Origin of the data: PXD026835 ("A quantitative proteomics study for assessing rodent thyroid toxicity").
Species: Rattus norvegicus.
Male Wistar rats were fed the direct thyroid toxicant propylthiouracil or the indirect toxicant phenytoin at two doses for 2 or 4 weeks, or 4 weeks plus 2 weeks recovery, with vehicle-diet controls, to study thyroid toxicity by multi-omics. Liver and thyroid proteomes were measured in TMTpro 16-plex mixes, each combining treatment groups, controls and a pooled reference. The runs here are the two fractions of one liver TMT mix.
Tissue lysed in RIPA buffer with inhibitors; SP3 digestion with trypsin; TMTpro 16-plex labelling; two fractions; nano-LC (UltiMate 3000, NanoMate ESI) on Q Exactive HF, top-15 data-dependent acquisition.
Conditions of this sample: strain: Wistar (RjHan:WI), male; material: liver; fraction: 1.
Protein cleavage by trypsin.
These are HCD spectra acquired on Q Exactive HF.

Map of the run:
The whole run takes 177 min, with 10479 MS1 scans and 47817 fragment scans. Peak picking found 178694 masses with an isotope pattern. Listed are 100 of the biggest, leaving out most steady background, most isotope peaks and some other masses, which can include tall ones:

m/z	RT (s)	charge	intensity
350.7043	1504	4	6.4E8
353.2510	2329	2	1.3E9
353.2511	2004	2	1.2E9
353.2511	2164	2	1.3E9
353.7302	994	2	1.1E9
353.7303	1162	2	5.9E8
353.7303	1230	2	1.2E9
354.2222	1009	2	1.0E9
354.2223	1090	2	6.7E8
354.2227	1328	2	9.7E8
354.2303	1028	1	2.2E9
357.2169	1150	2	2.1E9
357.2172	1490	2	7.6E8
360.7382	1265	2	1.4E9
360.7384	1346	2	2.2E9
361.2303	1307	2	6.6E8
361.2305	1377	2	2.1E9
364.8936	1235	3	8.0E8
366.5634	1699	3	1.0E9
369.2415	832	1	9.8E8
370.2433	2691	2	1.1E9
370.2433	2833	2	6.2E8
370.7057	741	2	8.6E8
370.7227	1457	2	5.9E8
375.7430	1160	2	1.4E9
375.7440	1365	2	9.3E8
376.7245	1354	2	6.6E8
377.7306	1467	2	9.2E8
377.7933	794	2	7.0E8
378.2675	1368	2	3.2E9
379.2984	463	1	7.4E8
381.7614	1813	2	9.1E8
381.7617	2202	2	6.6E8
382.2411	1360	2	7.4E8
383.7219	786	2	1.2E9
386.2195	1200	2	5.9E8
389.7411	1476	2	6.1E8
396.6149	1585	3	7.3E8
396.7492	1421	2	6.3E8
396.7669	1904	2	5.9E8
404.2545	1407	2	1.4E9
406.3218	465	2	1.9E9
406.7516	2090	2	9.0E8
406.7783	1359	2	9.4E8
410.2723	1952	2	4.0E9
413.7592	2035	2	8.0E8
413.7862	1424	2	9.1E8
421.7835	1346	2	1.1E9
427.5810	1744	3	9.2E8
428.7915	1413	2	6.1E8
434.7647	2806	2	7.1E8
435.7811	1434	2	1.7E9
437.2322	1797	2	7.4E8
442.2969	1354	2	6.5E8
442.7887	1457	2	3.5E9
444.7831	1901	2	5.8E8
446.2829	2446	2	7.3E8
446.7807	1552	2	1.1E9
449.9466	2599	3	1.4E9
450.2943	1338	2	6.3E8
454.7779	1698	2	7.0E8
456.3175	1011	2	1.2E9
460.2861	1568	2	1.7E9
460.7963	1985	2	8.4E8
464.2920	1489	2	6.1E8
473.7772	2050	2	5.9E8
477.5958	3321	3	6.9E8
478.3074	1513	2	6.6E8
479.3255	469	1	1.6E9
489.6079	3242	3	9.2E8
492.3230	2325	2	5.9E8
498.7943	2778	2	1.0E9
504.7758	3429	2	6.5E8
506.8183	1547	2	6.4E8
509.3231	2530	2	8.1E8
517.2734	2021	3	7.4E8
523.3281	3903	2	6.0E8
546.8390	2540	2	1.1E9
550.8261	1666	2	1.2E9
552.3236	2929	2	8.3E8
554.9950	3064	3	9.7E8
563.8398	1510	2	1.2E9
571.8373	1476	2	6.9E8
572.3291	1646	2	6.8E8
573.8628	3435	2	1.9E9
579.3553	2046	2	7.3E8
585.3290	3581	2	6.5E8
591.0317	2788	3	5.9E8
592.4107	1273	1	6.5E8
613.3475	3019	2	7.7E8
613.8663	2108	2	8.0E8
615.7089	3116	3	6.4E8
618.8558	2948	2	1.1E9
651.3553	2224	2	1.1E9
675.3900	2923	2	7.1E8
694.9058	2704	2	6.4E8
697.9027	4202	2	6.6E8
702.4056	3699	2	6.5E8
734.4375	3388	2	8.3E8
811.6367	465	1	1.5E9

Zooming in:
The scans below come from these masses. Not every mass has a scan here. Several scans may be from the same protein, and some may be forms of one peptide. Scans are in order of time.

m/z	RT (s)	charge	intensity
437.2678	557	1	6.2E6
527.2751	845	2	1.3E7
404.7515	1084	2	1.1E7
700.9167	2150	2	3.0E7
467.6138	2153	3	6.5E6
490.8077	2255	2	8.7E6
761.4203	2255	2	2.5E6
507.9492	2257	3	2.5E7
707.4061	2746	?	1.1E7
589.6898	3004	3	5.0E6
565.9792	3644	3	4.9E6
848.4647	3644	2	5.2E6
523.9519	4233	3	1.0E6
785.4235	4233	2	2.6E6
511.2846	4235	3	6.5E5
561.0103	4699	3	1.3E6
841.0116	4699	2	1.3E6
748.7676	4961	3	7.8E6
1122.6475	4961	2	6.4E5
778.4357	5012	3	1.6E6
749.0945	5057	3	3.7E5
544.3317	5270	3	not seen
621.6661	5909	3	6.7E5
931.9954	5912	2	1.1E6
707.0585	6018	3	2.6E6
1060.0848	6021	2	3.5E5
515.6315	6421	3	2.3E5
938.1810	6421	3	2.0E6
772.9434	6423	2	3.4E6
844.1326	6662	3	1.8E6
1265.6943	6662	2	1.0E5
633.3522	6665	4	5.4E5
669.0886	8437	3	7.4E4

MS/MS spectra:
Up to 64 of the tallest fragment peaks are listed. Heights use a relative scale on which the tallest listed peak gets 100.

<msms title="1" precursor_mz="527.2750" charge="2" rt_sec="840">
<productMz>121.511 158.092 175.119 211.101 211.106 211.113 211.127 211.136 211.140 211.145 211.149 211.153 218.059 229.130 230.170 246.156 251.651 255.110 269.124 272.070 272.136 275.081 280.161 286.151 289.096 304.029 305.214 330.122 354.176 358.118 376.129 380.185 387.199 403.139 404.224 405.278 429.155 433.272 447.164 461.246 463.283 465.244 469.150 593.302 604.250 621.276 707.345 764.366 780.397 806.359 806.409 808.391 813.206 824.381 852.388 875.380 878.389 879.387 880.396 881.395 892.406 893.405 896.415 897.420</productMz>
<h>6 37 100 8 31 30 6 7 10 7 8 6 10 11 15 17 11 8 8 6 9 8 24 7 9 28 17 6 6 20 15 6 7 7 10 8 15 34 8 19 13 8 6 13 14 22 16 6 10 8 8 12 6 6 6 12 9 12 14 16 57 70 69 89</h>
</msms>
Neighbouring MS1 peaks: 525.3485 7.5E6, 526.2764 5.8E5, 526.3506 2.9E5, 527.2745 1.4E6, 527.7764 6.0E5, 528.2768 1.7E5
Best match: (tmtpro)-QC(cam)GGTAR
Est. probability: 99%
Protein: Amine oxidase [flavin-containing] A (Maoa, P21396)
Peaks accounted for: {"y(1)": 175.119, "y(1)-NH3": 158.092, "b(1)": 433.272, "y(6)": 621.276, "y(5)": 461.246, "y(2)": 246.156, "intact tag": 305.214, "b(4)": 707.345, "internal C(cam)GGT": 376.129, "y(6)-NH3": 604.250, "b(2)": 593.302, "b(5)": 808.391, "y(2)-NH3": 229.130, "a(5)": 780.397, "y(4)": 404.224, "internal C(cam)GG": 275.081, "a(1)": 405.278, "y(4)-NH3": 387.199}

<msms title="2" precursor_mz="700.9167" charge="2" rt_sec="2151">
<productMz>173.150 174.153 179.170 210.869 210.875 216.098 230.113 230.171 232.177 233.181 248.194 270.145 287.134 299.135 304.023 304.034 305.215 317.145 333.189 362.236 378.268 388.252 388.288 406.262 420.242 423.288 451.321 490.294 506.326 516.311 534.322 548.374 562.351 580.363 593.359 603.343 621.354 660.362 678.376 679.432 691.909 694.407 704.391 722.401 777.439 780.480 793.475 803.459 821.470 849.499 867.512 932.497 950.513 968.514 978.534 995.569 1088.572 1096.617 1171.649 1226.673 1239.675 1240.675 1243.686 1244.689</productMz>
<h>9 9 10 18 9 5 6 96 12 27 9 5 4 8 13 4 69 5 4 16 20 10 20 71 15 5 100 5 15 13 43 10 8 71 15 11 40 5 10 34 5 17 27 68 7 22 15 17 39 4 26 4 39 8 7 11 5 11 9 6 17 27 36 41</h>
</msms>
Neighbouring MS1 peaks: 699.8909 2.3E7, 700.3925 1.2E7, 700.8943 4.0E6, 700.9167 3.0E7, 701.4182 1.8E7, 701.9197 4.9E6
Best match: (tmtpro)-TQSTVEK(tmtpro)
Est. probability: 99%
Protein: Glycerol kinase (Gk, Q63060)
Peaks accounted for: {"y(1)": 451.321, "b(1)": 406.262, "y(2)": 580.363, "intact tag": 305.215, "b(4)": 722.401, "b(2)": 534.322, "b(3)": 621.354, "b(6)": 950.513, "b(5)": 821.470, "y(3)": 679.432, "b(4)-H2O": 704.391, "y(5)": 867.512, "y(4)": 780.480, "a(1)": 378.268, "a(4)": 694.407, "b(5)-H2O": 803.459, "a(2)": 506.326, "a(5)": 793.475, "a(3)": 593.359, "b(2)-H2O": 516.311, "y(6)": 995.569, "b(3)-H2O": 603.343, "internal QST-H2O": 299.135, "y(2)-H2O": 562.351, "internal QS": 216.098, "internal QST": 317.145, "precursor-H2O 2+": 691.909, "b(6)-H2O": 932.497, "y(5)-H2O": 849.499}

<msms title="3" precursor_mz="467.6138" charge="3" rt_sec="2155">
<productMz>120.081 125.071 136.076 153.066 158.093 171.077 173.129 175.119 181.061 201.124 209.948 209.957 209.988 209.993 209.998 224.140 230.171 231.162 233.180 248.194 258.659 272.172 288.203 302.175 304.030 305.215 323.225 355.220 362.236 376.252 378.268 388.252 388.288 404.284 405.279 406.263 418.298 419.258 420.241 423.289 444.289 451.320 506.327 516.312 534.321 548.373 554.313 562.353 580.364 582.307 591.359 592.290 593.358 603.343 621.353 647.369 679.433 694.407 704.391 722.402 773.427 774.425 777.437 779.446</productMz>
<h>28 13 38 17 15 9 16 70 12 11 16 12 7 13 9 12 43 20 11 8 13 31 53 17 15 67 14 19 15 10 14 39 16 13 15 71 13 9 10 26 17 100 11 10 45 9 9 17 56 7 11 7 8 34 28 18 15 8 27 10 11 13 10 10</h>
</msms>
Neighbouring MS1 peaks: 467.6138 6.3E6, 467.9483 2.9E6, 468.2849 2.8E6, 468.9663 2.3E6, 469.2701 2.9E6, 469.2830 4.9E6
The same neutral mass as scan 2, in a different charge state and at about the same time. The peaks in common include scan 2's b(1), b(2), b(3), b(4), y(1), y(2) and y(3).
Best match: (tmtpro)-TQSTVEK(tmtpro)
Est. probability: 99%
Protein: Glycerol kinase (Gk, Q63060)
Peaks accounted for: {"y(1)": 451.320, "b(1)": 406.263, "intact tag": 305.215, "y(2)": 580.364, "b(2)": 534.321, "b(3)-H2O": 603.343, "b(3)": 621.353, "b(4)-H2O": 704.391, "y(2)-H2O": 562.353, "y(3)": 679.433, "a(1)": 378.268, "a(2)": 506.327, "b(4)": 722.402, "b(2)-H2O": 516.312, "a(3)": 593.358, "a(4)": 694.407}

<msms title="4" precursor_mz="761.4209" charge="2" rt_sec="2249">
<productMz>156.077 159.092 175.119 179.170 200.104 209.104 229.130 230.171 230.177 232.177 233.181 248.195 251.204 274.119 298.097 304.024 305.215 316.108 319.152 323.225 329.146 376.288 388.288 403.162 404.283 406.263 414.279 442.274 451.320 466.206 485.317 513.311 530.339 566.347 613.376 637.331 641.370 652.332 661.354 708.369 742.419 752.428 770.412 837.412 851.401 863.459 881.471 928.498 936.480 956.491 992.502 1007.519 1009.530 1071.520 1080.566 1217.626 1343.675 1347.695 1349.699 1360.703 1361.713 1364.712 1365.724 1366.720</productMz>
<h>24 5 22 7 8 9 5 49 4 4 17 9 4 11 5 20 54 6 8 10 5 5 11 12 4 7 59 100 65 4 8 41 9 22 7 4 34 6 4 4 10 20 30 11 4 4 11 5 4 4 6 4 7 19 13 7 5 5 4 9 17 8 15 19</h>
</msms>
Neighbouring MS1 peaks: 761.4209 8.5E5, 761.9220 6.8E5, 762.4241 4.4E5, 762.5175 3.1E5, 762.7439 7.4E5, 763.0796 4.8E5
Best match: (tmtpro)-HAQEWDK(tmtpro)
Est. probability: 99%
Protein: Amine oxidase [flavin-containing] A (Maoa, P21396)
Peaks accounted for: {"b(1)": 442.274, "y(1)": 451.320, "a(1)": 414.279, "intact tag": 305.215, "b(2)": 513.311, "b(3)": 641.370, "b(4)": 770.412, "y(2)": 566.347, "y(3)": 752.428, "b(6)": 1071.520, "y(6)": 1080.566, "y(4)": 881.471, "a(4)": 742.419, "a(2)": 485.317, "internal AQ": 200.104, "a(3)": 613.376, "y(5)": 1009.530, "y(5)-NH3": 992.502, "a(5)": 928.498, "imm. W": 159.092, "internal AQE": 329.146, "y(4)-H2O": 863.459, "b(5)": 956.491}

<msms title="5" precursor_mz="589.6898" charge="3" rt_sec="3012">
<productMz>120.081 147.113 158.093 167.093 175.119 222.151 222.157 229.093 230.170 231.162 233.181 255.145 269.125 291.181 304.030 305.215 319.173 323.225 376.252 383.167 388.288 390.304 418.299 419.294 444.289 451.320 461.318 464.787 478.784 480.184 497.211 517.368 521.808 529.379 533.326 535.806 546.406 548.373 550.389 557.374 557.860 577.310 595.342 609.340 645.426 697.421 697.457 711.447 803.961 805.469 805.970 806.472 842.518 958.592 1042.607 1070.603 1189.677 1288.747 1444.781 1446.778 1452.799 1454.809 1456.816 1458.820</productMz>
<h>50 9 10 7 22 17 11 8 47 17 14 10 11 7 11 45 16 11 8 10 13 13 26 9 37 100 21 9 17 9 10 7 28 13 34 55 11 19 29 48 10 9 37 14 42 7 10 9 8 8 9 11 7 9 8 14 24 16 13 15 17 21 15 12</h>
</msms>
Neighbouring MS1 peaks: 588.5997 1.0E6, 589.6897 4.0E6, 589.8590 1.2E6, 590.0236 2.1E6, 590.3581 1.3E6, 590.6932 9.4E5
Best match: (tmtpro)-RIPGNNNFVK(tmtpro)
Est. probability: 99%
Protein: Glycerol kinase (Gk, Q63060)
Peaks accounted for: {"y(1)": 451.320, "b(7) 2+": 535.806, "imm. F": 120.081, "b(2)-NH3": 557.374, "intact tag": 305.215, "y(2)": 550.389, "b(1)": 461.318, "b(1) 2+": 231.162, "b(6) 2+": 478.784, "b(7)": 1070.603, "b(8) 2+": 609.340, "internal PGN": 269.125, "a(2)": 546.406, "internal PGNN": 383.167, "internal PGNNN": 497.211, "y(3)": 697.457, "b(4)-NH3": 711.447, "a(7)": 1042.607, "b(5)": 842.518}

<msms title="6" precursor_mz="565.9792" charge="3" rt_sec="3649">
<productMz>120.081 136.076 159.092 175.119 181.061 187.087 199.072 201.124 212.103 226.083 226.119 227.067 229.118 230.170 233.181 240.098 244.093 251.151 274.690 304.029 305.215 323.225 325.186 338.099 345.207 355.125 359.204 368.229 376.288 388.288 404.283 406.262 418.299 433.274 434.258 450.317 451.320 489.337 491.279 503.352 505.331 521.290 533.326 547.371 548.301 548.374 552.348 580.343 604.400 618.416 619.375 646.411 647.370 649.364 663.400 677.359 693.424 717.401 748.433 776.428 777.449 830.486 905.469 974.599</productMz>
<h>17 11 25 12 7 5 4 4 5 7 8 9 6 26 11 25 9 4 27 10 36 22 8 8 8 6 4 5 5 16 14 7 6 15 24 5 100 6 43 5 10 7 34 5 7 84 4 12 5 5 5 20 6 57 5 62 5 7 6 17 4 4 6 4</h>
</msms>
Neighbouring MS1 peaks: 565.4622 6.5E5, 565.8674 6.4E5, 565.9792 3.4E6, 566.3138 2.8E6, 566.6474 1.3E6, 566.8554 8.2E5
Best match: (tmtpro)-EGWVEQDPK(tmtpro)
Est. probability: 99%
Protein: Glycerol kinase (Gk, Q63060)
Peaks accounted for: {"y(1)": 451.320, "y(2)": 548.374, "b(3)": 677.359, "a(3)": 649.364, "b(2)": 491.279, "intact tag": 305.215, "y(2) 2+": 274.690, "imm. W": 159.092, "b(1)": 434.258, "b(4)": 776.428, "internal QD": 244.093, "a(1)": 406.262, "a(4)": 748.433, "internal VE": 229.118, "b(5)": 905.469, "y(3)": 663.400, "internal VE-CO": 201.124}

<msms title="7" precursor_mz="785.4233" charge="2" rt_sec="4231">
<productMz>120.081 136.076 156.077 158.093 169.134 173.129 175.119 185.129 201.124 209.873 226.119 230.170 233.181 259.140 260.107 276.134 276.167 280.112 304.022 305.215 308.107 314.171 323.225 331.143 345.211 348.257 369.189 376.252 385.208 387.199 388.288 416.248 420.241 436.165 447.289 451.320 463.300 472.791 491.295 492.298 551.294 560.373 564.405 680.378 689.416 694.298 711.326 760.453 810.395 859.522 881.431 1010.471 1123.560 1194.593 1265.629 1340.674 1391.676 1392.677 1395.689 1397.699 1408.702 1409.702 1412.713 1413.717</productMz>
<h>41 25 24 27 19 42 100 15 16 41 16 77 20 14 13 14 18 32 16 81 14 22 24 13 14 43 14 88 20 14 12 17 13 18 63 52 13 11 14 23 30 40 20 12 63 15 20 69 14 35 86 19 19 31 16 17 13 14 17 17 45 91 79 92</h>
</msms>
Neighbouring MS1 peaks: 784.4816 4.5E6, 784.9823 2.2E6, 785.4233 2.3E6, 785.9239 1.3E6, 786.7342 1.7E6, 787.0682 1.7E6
Best match: (tmtpro)-AALEAVC(cam)FQTR
Est. probability: 99%
Protein: Glycerol kinase (Gk, Q63060)
Peaks accounted for: {"y(1)": 175.119, "b(1)": 376.252, "y(7)": 881.431, "intact tag": 305.215, "b(5)": 760.453, "b(4)": 689.416, "b(2)": 447.289, "a(1)": 348.257, "imm. F": 120.081, "b(3)": 560.373, "b(6)": 859.522, "internal C(cam)F-CO": 280.112, "y(10)": 1194.593, "y(4)": 551.294, "y(1)-NH3": 158.093, "internal ALE": 314.171, "y(5)": 711.326, "internal ALEA": 385.208, "y(8)": 1010.471, "y(9)": 1123.560, "internal C(cam)FQ": 436.165, "y(2)": 276.167, "y(5)-NH3": 694.298, "internal AL": 185.129, "y(2)-NH3": 259.140, "y(6)": 810.395, "internal C(cam)F": 308.107, "y(3)-NH3": 387.199, "internal FQ": 276.134, "internal AVC(cam)": 331.143, "internal VC(cam)": 260.107}

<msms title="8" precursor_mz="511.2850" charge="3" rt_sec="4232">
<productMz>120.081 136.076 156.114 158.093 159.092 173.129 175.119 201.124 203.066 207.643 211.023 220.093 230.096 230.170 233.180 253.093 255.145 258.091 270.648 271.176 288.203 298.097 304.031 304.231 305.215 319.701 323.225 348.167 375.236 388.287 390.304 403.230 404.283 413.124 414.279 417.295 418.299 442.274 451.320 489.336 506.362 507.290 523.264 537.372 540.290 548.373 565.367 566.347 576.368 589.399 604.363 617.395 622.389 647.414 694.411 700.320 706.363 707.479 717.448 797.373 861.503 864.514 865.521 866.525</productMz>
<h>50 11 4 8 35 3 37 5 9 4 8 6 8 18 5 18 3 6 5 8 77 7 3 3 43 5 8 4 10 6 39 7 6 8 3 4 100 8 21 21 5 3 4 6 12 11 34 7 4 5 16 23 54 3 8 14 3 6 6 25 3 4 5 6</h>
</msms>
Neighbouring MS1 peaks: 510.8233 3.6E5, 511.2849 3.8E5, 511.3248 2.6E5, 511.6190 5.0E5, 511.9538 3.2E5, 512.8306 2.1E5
Best match: (tmtpro)-LFGIPC(cam)HDLR
Est. probability: 99%
Protein: Sphingosine-1-phosphate phosphatase 1 (Sgpp1, Q99P55)
Peaks accounted for: {"b(1)": 418.299, "y(2)": 288.203, "b(3)": 622.389, "imm. F": 120.081, "intact tag": 305.215, "a(1)": 390.304, "y(1)": 175.119, "b(2)": 565.367, "y(6)": 797.373, "internal HD": 253.093, "y(5)": 700.320, "y(4)": 540.290, "y(1)-NH3": 158.093, "internal C(cam)HD": 413.124, "internal PC(cam)-CO": 230.096, "y(2)-NH3": 271.176, "internal C(cam)H": 298.097, "y(3)": 403.230, "a(2)": 537.372, "internal PC(cam)": 258.091, "y(4) 2+": 270.648, "y(4)-NH3": 523.264}

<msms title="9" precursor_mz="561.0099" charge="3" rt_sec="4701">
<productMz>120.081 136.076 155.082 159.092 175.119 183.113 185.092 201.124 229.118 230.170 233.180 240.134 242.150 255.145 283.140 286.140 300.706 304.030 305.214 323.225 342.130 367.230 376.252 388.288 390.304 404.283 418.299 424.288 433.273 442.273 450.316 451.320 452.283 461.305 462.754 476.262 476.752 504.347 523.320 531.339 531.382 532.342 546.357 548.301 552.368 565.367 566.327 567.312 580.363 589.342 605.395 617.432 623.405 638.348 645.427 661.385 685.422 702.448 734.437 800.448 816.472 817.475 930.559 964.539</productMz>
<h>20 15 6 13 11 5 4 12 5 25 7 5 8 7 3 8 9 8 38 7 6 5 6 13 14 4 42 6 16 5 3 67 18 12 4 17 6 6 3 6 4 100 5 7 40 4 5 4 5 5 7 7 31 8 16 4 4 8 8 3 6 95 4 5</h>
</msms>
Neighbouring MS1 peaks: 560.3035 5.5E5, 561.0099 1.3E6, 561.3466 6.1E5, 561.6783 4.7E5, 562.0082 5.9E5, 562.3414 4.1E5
Best match: (tmtpro)-LNIGDLQATK(tmtpro)
Est. probability: 99%
Protein: 26S proteasome non-ATPase regulatory subunit 13 (Psmd13, B0BN93)
Peaks accounted for: {"b(2)": 532.342, "b(5)": 817.475, "y(1)": 451.320, "b(1)": 418.299, "y(2)": 552.368, "intact tag": 305.214, "y(3)": 623.405, "b(3)": 645.427, "a(1)": 390.304, "internal DL-CO": 201.124, "b(4)": 702.448, "internal LQ": 242.150, "internal IGD": 286.140, "y(4)-NH3": 734.437, "y(3)-H2O": 605.395, "a(3)": 617.432, "a(2)": 504.347, "y(4)-H2O 2+": 367.230, "internal DL": 229.118, "b(6)": 930.559, "b(4)-NH3": 685.422, "b(5)-NH3": 800.448}

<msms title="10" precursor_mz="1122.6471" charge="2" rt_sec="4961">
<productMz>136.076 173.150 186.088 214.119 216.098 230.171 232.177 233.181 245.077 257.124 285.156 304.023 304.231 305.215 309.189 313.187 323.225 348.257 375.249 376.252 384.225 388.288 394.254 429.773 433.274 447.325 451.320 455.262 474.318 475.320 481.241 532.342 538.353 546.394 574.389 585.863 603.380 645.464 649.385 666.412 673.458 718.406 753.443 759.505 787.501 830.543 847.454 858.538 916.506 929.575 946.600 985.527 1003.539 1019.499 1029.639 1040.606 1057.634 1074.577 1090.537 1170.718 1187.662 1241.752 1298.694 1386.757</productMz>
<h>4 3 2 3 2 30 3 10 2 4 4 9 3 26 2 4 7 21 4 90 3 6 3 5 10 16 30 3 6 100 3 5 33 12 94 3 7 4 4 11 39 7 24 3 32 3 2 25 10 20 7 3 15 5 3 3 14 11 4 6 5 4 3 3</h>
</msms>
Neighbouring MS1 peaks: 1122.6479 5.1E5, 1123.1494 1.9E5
Best match: (tmtpro)-AVVVNAAQLASYSQSK(tmtpro)
Est. probability: 99%
Protein: Mitochondrial 2-oxoglutarate/malate carrier protein (Slc25a11, P97700)
Peaks accounted for: {"b(2)": 475.320, "b(3)": 574.389, "b(1)": 376.252, "b(4)": 673.458, "y(2)": 538.353, "b(5)": 787.501, "y(1)": 451.320, "intact tag": 305.215, "b(6)": 858.538, "y(4)": 753.443, "a(1)": 348.257, "b(7)": 929.575, "a(2)": 447.325, "y(6)": 1003.539, "b(8)": 1057.634, "a(3)": 546.394, "y(7)": 1074.577, "y(3)": 666.412, "y(5)": 916.506, "b(9)": 1170.718, "y(8)": 1187.662, "b(10)": 1241.752, "internal VVN": 313.187, "internal NAA": 257.124, "y(3)-NH3": 649.385, "a(4)": 645.464, "internal VNA": 285.156, "imm. Y": 136.076, "a(5)": 759.505, "internal VVNA": 384.225, "a(6)": 830.543, "y(6)-H2O": 985.527, "y(10)": 1386.757, "a(8)": 1029.639, "y(9)-NH3": 1298.694, "internal VN": 214.119, "b(8)-NH3": 1040.606, "internal NA": 186.088, "internal SQ": 216.098}

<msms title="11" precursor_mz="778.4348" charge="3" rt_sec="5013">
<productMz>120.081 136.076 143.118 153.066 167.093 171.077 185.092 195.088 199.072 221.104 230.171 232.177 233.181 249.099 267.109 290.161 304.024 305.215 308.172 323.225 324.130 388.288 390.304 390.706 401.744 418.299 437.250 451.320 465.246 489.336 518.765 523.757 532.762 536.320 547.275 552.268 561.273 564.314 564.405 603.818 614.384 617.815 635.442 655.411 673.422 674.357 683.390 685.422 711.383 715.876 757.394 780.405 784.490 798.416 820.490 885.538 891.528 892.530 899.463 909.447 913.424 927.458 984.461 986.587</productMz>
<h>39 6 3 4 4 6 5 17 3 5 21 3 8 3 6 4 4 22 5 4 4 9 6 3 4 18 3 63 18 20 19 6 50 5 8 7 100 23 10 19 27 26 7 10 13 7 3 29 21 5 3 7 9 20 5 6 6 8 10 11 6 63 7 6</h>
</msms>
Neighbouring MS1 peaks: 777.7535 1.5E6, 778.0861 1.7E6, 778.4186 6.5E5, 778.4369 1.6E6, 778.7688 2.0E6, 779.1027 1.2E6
Best match: (tmtpro)-C(cam)VFSEHGLLTTVAYK(tmtpro)
Est. probability: 99%
Protein: Glycerol kinase (Gk, Q63060)
Peaks accounted for: {"b(7) 2+": 561.273, "b(5)": 927.458, "y(1)": 451.320, "b(6) 2+": 532.762, "imm. F": 120.081, "y(3)": 685.422, "y(2)": 614.384, "b(8) 2+": 617.815, "b(2)": 564.314, "intact tag": 305.215, "b(3)": 711.383, "b(4)": 798.416, "b(1)": 465.246, "internal HG": 195.088, "b(5)-H2O": 909.447, "a(5)": 899.463, "y(4)": 784.490, "b(4)-H2O": 780.405, "b(7)-H2O 2+": 552.268, "b(9) 2+": 674.357, "y(5)": 885.538, "b(6)-H2O 2+": 523.757, "imm. Y": 136.076, "y(6)": 986.587, "internal EH": 267.109, "internal HGL": 308.172, "a(2)": 536.320, "b(10)-H2O 2+": 715.876, "internal HG-CO": 167.093, "internal EHG": 324.130, "a(3)": 683.390, "internal EH-H2O": 249.099, "a(1)": 437.250}

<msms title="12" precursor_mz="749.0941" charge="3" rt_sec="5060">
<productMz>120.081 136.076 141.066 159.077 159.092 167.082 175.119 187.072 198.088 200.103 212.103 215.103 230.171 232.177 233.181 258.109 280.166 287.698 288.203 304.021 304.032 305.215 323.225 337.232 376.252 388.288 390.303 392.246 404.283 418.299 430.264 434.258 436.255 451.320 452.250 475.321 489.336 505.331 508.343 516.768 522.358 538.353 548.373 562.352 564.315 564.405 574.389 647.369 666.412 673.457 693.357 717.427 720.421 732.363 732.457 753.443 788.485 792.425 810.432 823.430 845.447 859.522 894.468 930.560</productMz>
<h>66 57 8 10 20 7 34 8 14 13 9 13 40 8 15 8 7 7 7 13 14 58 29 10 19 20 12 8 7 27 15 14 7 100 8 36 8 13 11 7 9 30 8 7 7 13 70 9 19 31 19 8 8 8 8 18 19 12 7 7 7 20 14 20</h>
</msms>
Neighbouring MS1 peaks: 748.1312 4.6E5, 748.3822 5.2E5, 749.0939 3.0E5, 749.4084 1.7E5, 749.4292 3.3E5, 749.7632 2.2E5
Against scan 10, the neutral mass is about 0.98 Da heavier. Shared peaks include that scan's b(1), b(2), b(3), b(4), y(1), y(2), y(3) and y(4). Moved by the same mass: scan 10's b(5) to 788.485, b(6) to 859.522, b(7) to 930.560.
Best match: (tmtpro)-AVVVN(deam)AAQLASYSQSK(tmtpro)
Est. probability: 99%
Protein: Mitochondrial 2-oxoglutarate/malate carrier protein (Slc25a11, P97700)
Peaks accounted for: {"y(1)": 451.320, "b(3)": 574.389, "intact tag": 305.215, "imm. Y": 136.076, "b(2)": 475.321, "b(4)": 673.457, "y(2)": 538.353, "b(7)": 930.560, "b(6)": 859.522, "b(1)": 376.252, "y(3)": 666.412, "b(5)": 788.485, "y(4)": 753.443, "internal N(deam)AA": 258.109}

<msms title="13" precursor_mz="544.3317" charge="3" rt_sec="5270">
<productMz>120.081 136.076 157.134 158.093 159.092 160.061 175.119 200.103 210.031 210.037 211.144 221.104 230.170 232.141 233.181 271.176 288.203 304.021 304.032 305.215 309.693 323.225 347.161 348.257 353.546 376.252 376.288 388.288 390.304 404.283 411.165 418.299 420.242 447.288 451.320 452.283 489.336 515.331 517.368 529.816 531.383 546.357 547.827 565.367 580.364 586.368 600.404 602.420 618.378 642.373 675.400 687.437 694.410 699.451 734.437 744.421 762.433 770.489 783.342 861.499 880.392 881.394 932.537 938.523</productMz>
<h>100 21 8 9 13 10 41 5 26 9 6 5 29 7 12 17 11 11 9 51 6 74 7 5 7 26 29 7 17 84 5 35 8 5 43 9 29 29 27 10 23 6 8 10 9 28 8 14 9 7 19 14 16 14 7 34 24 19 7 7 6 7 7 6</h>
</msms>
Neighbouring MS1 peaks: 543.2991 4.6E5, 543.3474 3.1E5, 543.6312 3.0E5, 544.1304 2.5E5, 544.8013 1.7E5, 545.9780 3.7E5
Best match: (tmtpro)-ALEGSVAIAGAVIR
Est. probability: 99%
Protein: Glycerol kinase (Gk, Q63060)
Peaks accounted for: {"intact tag": 305.215, "y(1)": 175.119, "b(5)-H2O": 744.421, "b(2)": 489.336, "y(5)": 515.331, "y(6)": 586.368, "b(1)": 376.252, "b(5)": 762.433, "b(4)": 675.400, "y(8)": 770.489, "y(2)-NH3": 271.176, "y(7)": 699.451, "y(2)": 288.203, "y(1)-NH3": 158.093, "b(3)": 618.378, "b(6)": 861.499, "b(7)": 932.537, "a(5)": 734.437, "internal AGA": 200.103, "a(1)": 348.257}

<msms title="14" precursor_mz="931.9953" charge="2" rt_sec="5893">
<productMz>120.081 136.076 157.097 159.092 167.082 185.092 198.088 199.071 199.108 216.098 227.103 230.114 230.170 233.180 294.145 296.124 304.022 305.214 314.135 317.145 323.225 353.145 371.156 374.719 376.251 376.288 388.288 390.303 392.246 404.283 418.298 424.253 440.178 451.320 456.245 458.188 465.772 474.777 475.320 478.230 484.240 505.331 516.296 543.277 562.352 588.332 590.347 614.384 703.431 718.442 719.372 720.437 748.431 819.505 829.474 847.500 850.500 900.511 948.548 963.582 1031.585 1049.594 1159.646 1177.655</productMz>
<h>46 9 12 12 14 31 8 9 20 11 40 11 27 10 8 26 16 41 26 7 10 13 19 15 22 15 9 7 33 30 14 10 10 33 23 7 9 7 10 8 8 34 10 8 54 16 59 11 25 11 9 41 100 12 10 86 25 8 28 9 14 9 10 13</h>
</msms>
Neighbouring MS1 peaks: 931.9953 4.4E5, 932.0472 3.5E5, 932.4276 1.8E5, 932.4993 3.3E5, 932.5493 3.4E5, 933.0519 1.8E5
Best match: (tmtpro)-SIGWVTTQSPESGIP
Est. probability: 99%
Protein: a variant or close relative of Glycerol kinase (Gk, Q63060)
Peaks accounted for: {"b(4)": 748.431, "b(5)": 847.500, "b(3)": 562.352, "a(4)": 720.437, "intact tag": 305.214, "b(2)": 505.331, "b(1)": 392.246, "b(6)": 948.548, "internal SPE": 314.135, "internal SPE-H2O": 296.124, "internal PESG": 371.156, "b(7)-H2O": 1031.585, "b(8)": 1177.655, "imm. W": 159.092, "a(5)": 819.505, "b(8)-H2O": 1159.646, "b(7)": 1049.594, "y(5)-H2O": 484.240, "internal TQS": 317.145}

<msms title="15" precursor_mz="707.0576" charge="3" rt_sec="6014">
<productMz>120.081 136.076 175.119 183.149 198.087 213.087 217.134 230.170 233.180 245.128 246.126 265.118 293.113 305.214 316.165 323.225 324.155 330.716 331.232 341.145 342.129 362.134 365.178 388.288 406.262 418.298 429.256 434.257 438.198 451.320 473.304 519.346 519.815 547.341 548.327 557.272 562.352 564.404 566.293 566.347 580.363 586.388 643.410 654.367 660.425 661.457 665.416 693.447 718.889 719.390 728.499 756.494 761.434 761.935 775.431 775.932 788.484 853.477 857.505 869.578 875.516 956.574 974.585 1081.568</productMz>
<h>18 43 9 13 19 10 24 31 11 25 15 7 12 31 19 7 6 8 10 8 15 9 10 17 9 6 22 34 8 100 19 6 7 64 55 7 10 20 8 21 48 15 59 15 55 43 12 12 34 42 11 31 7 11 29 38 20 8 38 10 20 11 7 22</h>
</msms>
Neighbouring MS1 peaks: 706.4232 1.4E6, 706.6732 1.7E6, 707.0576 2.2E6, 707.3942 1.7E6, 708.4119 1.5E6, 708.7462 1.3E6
Best match: (tmtpro)-EILQSVYEC(cam)IEK(tmtpro)
Est. probability: 99%
Protein: Glycerol kinase (Gk, Q63060)
Peaks accounted for: {"y(1)": 451.320, "b(2)": 547.341, "b(3)": 660.425, "y(2)": 580.363, "imm. Y": 136.076, "b(5)-H2O": 857.505, "b(1)": 434.257, "intact tag": 305.214, "b(4)": 788.484, "b(5)": 875.516, "y(3)": 693.447, "b(6)-H2O": 956.574, "y(2)-H2O": 562.352, "a(1)": 406.262, "y(4)": 853.477, "b(6)": 974.585, "a(2)": 519.346}

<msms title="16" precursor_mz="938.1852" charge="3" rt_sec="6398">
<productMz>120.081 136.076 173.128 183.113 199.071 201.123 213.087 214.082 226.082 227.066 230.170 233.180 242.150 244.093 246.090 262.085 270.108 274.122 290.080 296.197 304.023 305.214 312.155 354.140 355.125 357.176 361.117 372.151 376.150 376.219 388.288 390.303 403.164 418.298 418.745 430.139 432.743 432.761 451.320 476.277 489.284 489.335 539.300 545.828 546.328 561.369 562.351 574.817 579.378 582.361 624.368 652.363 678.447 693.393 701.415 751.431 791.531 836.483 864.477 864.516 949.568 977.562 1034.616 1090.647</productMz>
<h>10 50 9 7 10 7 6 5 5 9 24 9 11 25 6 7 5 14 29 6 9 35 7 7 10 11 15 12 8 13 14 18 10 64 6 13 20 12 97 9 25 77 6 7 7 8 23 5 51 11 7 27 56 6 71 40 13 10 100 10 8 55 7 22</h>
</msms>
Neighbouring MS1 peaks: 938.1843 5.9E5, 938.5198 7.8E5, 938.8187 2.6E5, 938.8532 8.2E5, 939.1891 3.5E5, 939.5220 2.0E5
Best match: not identified

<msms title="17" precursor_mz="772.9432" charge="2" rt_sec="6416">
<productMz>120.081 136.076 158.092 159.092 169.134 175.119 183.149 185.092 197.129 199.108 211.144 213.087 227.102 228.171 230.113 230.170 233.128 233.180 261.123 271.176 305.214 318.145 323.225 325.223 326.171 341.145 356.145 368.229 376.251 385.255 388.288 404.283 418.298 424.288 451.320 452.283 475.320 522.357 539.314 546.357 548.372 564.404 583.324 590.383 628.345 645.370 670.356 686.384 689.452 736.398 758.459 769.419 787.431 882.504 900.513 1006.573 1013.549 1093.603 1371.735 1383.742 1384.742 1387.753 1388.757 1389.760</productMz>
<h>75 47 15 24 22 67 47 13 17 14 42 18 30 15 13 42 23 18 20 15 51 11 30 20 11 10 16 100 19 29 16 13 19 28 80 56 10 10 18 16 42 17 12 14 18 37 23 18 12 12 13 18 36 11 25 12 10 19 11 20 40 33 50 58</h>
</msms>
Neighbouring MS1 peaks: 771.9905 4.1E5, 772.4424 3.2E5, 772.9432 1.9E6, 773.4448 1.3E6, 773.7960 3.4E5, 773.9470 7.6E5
Best match: (tmtpro)-FSFTLPYPLR
Est. probability: 99%
Protein: Very-long-chain (3R)-3-hydroxyacyl-CoA dehydratase (Hacd3, A6J5D7)
Peaks accounted for: {"y(3)-NH3": 368.229, "imm. F": 120.081, "y(1)": 175.119, "b(1)": 452.283, "intact tag": 305.214, "imm. Y": 136.076, "y(5)": 645.370, "b(4)": 787.431, "y(3)": 385.255, "a(1)": 424.288, "b(5)": 900.513, "y(9)": 1093.603, "b(4)-H2O": 769.419, "y(5)-NH3": 628.345, "b(3)": 686.384, "b(2)": 539.314, "y(2)-NH3": 271.176, "y(1)-NH3": 158.092, "y(6)": 758.459, "y(8)": 1006.573, "b(5)-H2O": 882.504}

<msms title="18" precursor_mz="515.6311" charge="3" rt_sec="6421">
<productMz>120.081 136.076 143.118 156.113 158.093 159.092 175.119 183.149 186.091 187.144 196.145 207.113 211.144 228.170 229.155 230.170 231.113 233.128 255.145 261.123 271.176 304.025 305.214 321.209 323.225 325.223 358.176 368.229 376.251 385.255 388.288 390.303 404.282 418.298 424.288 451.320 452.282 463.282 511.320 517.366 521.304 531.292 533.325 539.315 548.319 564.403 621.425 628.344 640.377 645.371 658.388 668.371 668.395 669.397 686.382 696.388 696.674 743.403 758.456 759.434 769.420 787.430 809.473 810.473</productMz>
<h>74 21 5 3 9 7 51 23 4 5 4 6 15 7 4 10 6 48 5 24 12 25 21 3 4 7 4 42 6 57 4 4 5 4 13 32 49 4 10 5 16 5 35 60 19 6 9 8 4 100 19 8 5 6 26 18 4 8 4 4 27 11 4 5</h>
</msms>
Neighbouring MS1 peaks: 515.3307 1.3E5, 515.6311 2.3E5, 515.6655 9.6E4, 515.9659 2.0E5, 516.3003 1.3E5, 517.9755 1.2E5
The same neutral mass as scan 17, at another charge and at about the same time. Recurring here: that scan's b(1), b(2), b(3), b(4), y(1), y(3), y(5) and y(6).
Best match: (tmtpro)-FSFTLPYPLR
Est. probability: 99%
Protein: Very-long-chain (3R)-3-hydroxyacyl-CoA dehydratase (Hacd3, A6J5D7)
Peaks accounted for: {"y(5)": 645.371, "imm. F": 120.081, "b(2)": 539.315, "y(3)": 385.255, "y(1)": 175.119, "b(1)": 452.282, "internal PY-CO": 233.128, "y(3)-NH3": 368.229, "b(4)-H2O": 769.420, "b(3)": 686.382, "internal PY": 261.123, "internal LP-CO": 183.149, "intact tag": 305.214, "imm. Y": 136.076, "a(3)": 658.388, "y(4)": 548.319, "b(2)-H2O": 521.304, "internal LP": 211.144, "a(1)": 424.288, "y(2)-NH3": 271.176, "b(4)": 787.430, "a(2)": 511.320, "y(1)-NH3": 158.093, "y(5)-NH3": 628.344, "b(3)-H2O": 668.371, "y(4)-NH3": 531.292, "internal PYP": 358.176, "a(4)": 759.434, "y(6)": 758.456}

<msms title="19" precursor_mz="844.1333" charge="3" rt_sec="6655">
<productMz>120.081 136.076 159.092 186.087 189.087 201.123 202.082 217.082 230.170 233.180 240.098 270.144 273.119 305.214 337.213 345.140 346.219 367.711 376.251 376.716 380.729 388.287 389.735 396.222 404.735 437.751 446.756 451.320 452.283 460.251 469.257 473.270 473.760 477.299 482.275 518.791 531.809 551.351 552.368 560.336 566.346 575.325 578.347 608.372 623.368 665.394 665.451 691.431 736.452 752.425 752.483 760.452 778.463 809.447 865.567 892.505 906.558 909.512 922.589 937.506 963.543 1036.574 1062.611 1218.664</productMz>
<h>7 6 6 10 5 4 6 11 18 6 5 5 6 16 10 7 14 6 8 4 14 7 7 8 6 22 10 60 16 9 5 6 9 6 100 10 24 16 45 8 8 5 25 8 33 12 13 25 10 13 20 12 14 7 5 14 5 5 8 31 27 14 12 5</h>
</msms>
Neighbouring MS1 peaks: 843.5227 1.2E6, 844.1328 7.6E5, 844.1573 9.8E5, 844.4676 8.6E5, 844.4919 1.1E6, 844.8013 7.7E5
Best match: (tmtpro)-FVGGSGQVSEQIMGLLGDK(tmtpro)
Est. probability: 99%
Protein: Amine oxidase [flavin-containing] A (Maoa, P21396)
Peaks accounted for: {"y(1)": 451.320, "y(3)": 623.368, "b(7)": 937.506, "b(2)": 551.351, "b(1)": 452.283, "intact tag": 305.214, "b(8)": 1036.574, "b(5)": 752.425, "b(4)": 665.394, "y(4)": 736.452, "y(2)": 566.346, "b(3)": 608.372, "internal SEQ": 345.140, "b(6)": 809.447, "imm. F": 120.081, "internal GGS": 202.082, "internal SGQ": 273.119, "y(6)": 906.558, "a(7)": 909.512}
Probably co-isolated: (tmtpro)-ATTLSNAVSSLASTGLSLTK(tmtpro), charge 3, m/z 844.16; its peaks: b(2) 477.299, y(2) 552.368, b(3) 578.347, y(3) 665.451, b(4) 691.431, y(4) 752.483, b(5) 778.463, y(5) 865.567, b(6) 892.505, y(6) 922.589, b(7) 963.543, b(8) 1062.611

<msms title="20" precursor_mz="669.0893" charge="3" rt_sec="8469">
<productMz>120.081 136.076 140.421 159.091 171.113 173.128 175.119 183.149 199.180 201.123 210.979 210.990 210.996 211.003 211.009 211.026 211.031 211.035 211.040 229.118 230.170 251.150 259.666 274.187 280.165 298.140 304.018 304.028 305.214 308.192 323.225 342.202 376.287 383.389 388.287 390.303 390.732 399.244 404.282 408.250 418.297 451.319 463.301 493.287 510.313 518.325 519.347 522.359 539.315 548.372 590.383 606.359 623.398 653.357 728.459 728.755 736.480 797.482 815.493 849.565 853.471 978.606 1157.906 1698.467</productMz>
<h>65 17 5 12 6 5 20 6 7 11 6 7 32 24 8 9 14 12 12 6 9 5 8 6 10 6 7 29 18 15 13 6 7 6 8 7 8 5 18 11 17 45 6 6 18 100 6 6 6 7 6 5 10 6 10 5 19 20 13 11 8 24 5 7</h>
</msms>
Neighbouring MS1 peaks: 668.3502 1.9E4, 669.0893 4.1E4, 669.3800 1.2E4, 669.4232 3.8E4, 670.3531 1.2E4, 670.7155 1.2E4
Best match: (tmtpro)-VNPLSLVEIILHVVR
Est. probability: 99%
Protein: 26S proteasome non-ATPase regulatory subunit 13 (Psmd13, B0BN93)
Peaks accounted for: {"b(2)": 518.325, "y(8)": 978.606, "b(5)-H2O": 797.482, "y(1)": 175.119, "y(6)": 736.480, "y(4)": 510.313, "intact tag": 305.214, "b(1)": 404.282, "b(5)": 815.493, "y(7)": 849.565, "b(4)": 728.459, "y(5)": 623.398, "a(1)": 376.287, "y(4)-NH3": 493.287, "internal ILHV": 463.301, "y(2)": 274.187, "internal LVE": 342.202}

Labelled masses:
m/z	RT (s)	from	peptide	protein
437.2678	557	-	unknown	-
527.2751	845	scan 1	(tmtpro)-QC(cam)GGTAR	Maoa
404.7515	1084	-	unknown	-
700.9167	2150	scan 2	(tmtpro)-TQSTVEK(tmtpro)	Gk
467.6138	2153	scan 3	(tmtpro)-TQSTVEK(tmtpro)	Gk
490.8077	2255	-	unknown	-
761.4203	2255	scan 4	(tmtpro)-HAQEWDK(tmtpro)	Maoa
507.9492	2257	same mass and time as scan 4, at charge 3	(tmtpro)-HAQEWDK(tmtpro)	Maoa
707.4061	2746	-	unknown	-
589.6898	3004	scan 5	(tmtpro)-RIPGNNNFVK(tmtpro)	Gk
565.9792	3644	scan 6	(tmtpro)-EGWVEQDPK(tmtpro)	Gk
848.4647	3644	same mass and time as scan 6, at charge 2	(tmtpro)-EGWVEQDPK(tmtpro)	Gk
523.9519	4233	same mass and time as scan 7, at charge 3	(tmtpro)-AALEAVC(cam)FQTR	Gk
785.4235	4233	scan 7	(tmtpro)-AALEAVC(cam)FQTR	Gk
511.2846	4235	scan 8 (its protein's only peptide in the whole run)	(tmtpro)-LFGIPC(cam)HDLR	Sgpp1 (rests on one peptide)
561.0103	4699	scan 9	(tmtpro)-LNIGDLQATK(tmtpro)	Psmd13
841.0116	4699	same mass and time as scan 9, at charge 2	(tmtpro)-LNIGDLQATK(tmtpro)	Psmd13
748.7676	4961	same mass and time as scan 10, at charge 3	(tmtpro)-AVVVNAAQLASYSQSK(tmtpro)	Slc25a11
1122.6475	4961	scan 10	(tmtpro)-AVVVNAAQLASYSQSK(tmtpro)	Slc25a11
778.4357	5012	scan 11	(tmtpro)-C(cam)VFSEHGLLTTVAYK(tmtpro)	Gk
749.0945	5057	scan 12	(tmtpro)-AVVVN(deam)AAQLASYSQSK(tmtpro)	Slc25a11
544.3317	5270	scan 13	(tmtpro)-ALEGSVAIAGAVIR	Gk
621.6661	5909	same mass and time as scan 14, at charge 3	(tmtpro)-SIGWVTTQSPESGIP	a variant or close relative of Gk
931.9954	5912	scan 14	(tmtpro)-SIGWVTTQSPESGIP	a variant or close relative of Gk
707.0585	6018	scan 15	(tmtpro)-EILQSVYEC(cam)IEK(tmtpro)	Gk
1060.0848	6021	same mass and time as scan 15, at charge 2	(tmtpro)-EILQSVYEC(cam)IEK(tmtpro)	Gk
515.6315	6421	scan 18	(tmtpro)-FSFTLPYPLR	Hacd3
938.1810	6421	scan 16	unknown	-
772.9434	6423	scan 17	(tmtpro)-FSFTLPYPLR	Hacd3
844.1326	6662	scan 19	(tmtpro)-FVGGSGQVSEQIMGLLGDK(tmtpro)	Maoa
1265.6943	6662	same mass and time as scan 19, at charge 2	(tmtpro)-FVGGSGQVSEQIMGLLGDK(tmtpro)	Maoa
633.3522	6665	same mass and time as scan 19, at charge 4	(tmtpro)-FVGGSGQVSEQIMGLLGDK(tmtpro)	Maoa
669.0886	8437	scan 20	(tmtpro)-VNPLSLVEIILHVVR	Psmd13

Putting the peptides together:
- Scans 1, 4 and 19: 3 peptides of Amine oxidase [flavin-containing] A (Maoa, P21396). These scans cover residues 148-154, 200-206 and 219-237 of its 526 residues.
- Scans 2, 3, 5, 6, 7, 11, 13, 14 and 15: 8 peptides of Glycerol kinase (Gk, Q63060) or of its close relatives.
- Scans 9 and 20: 2 peptides of 26S proteasome non-ATPase regulatory subunit 13 (Psmd13, B0BN93). These scans cover residues 71-85 and 123-132 of its 376 residues.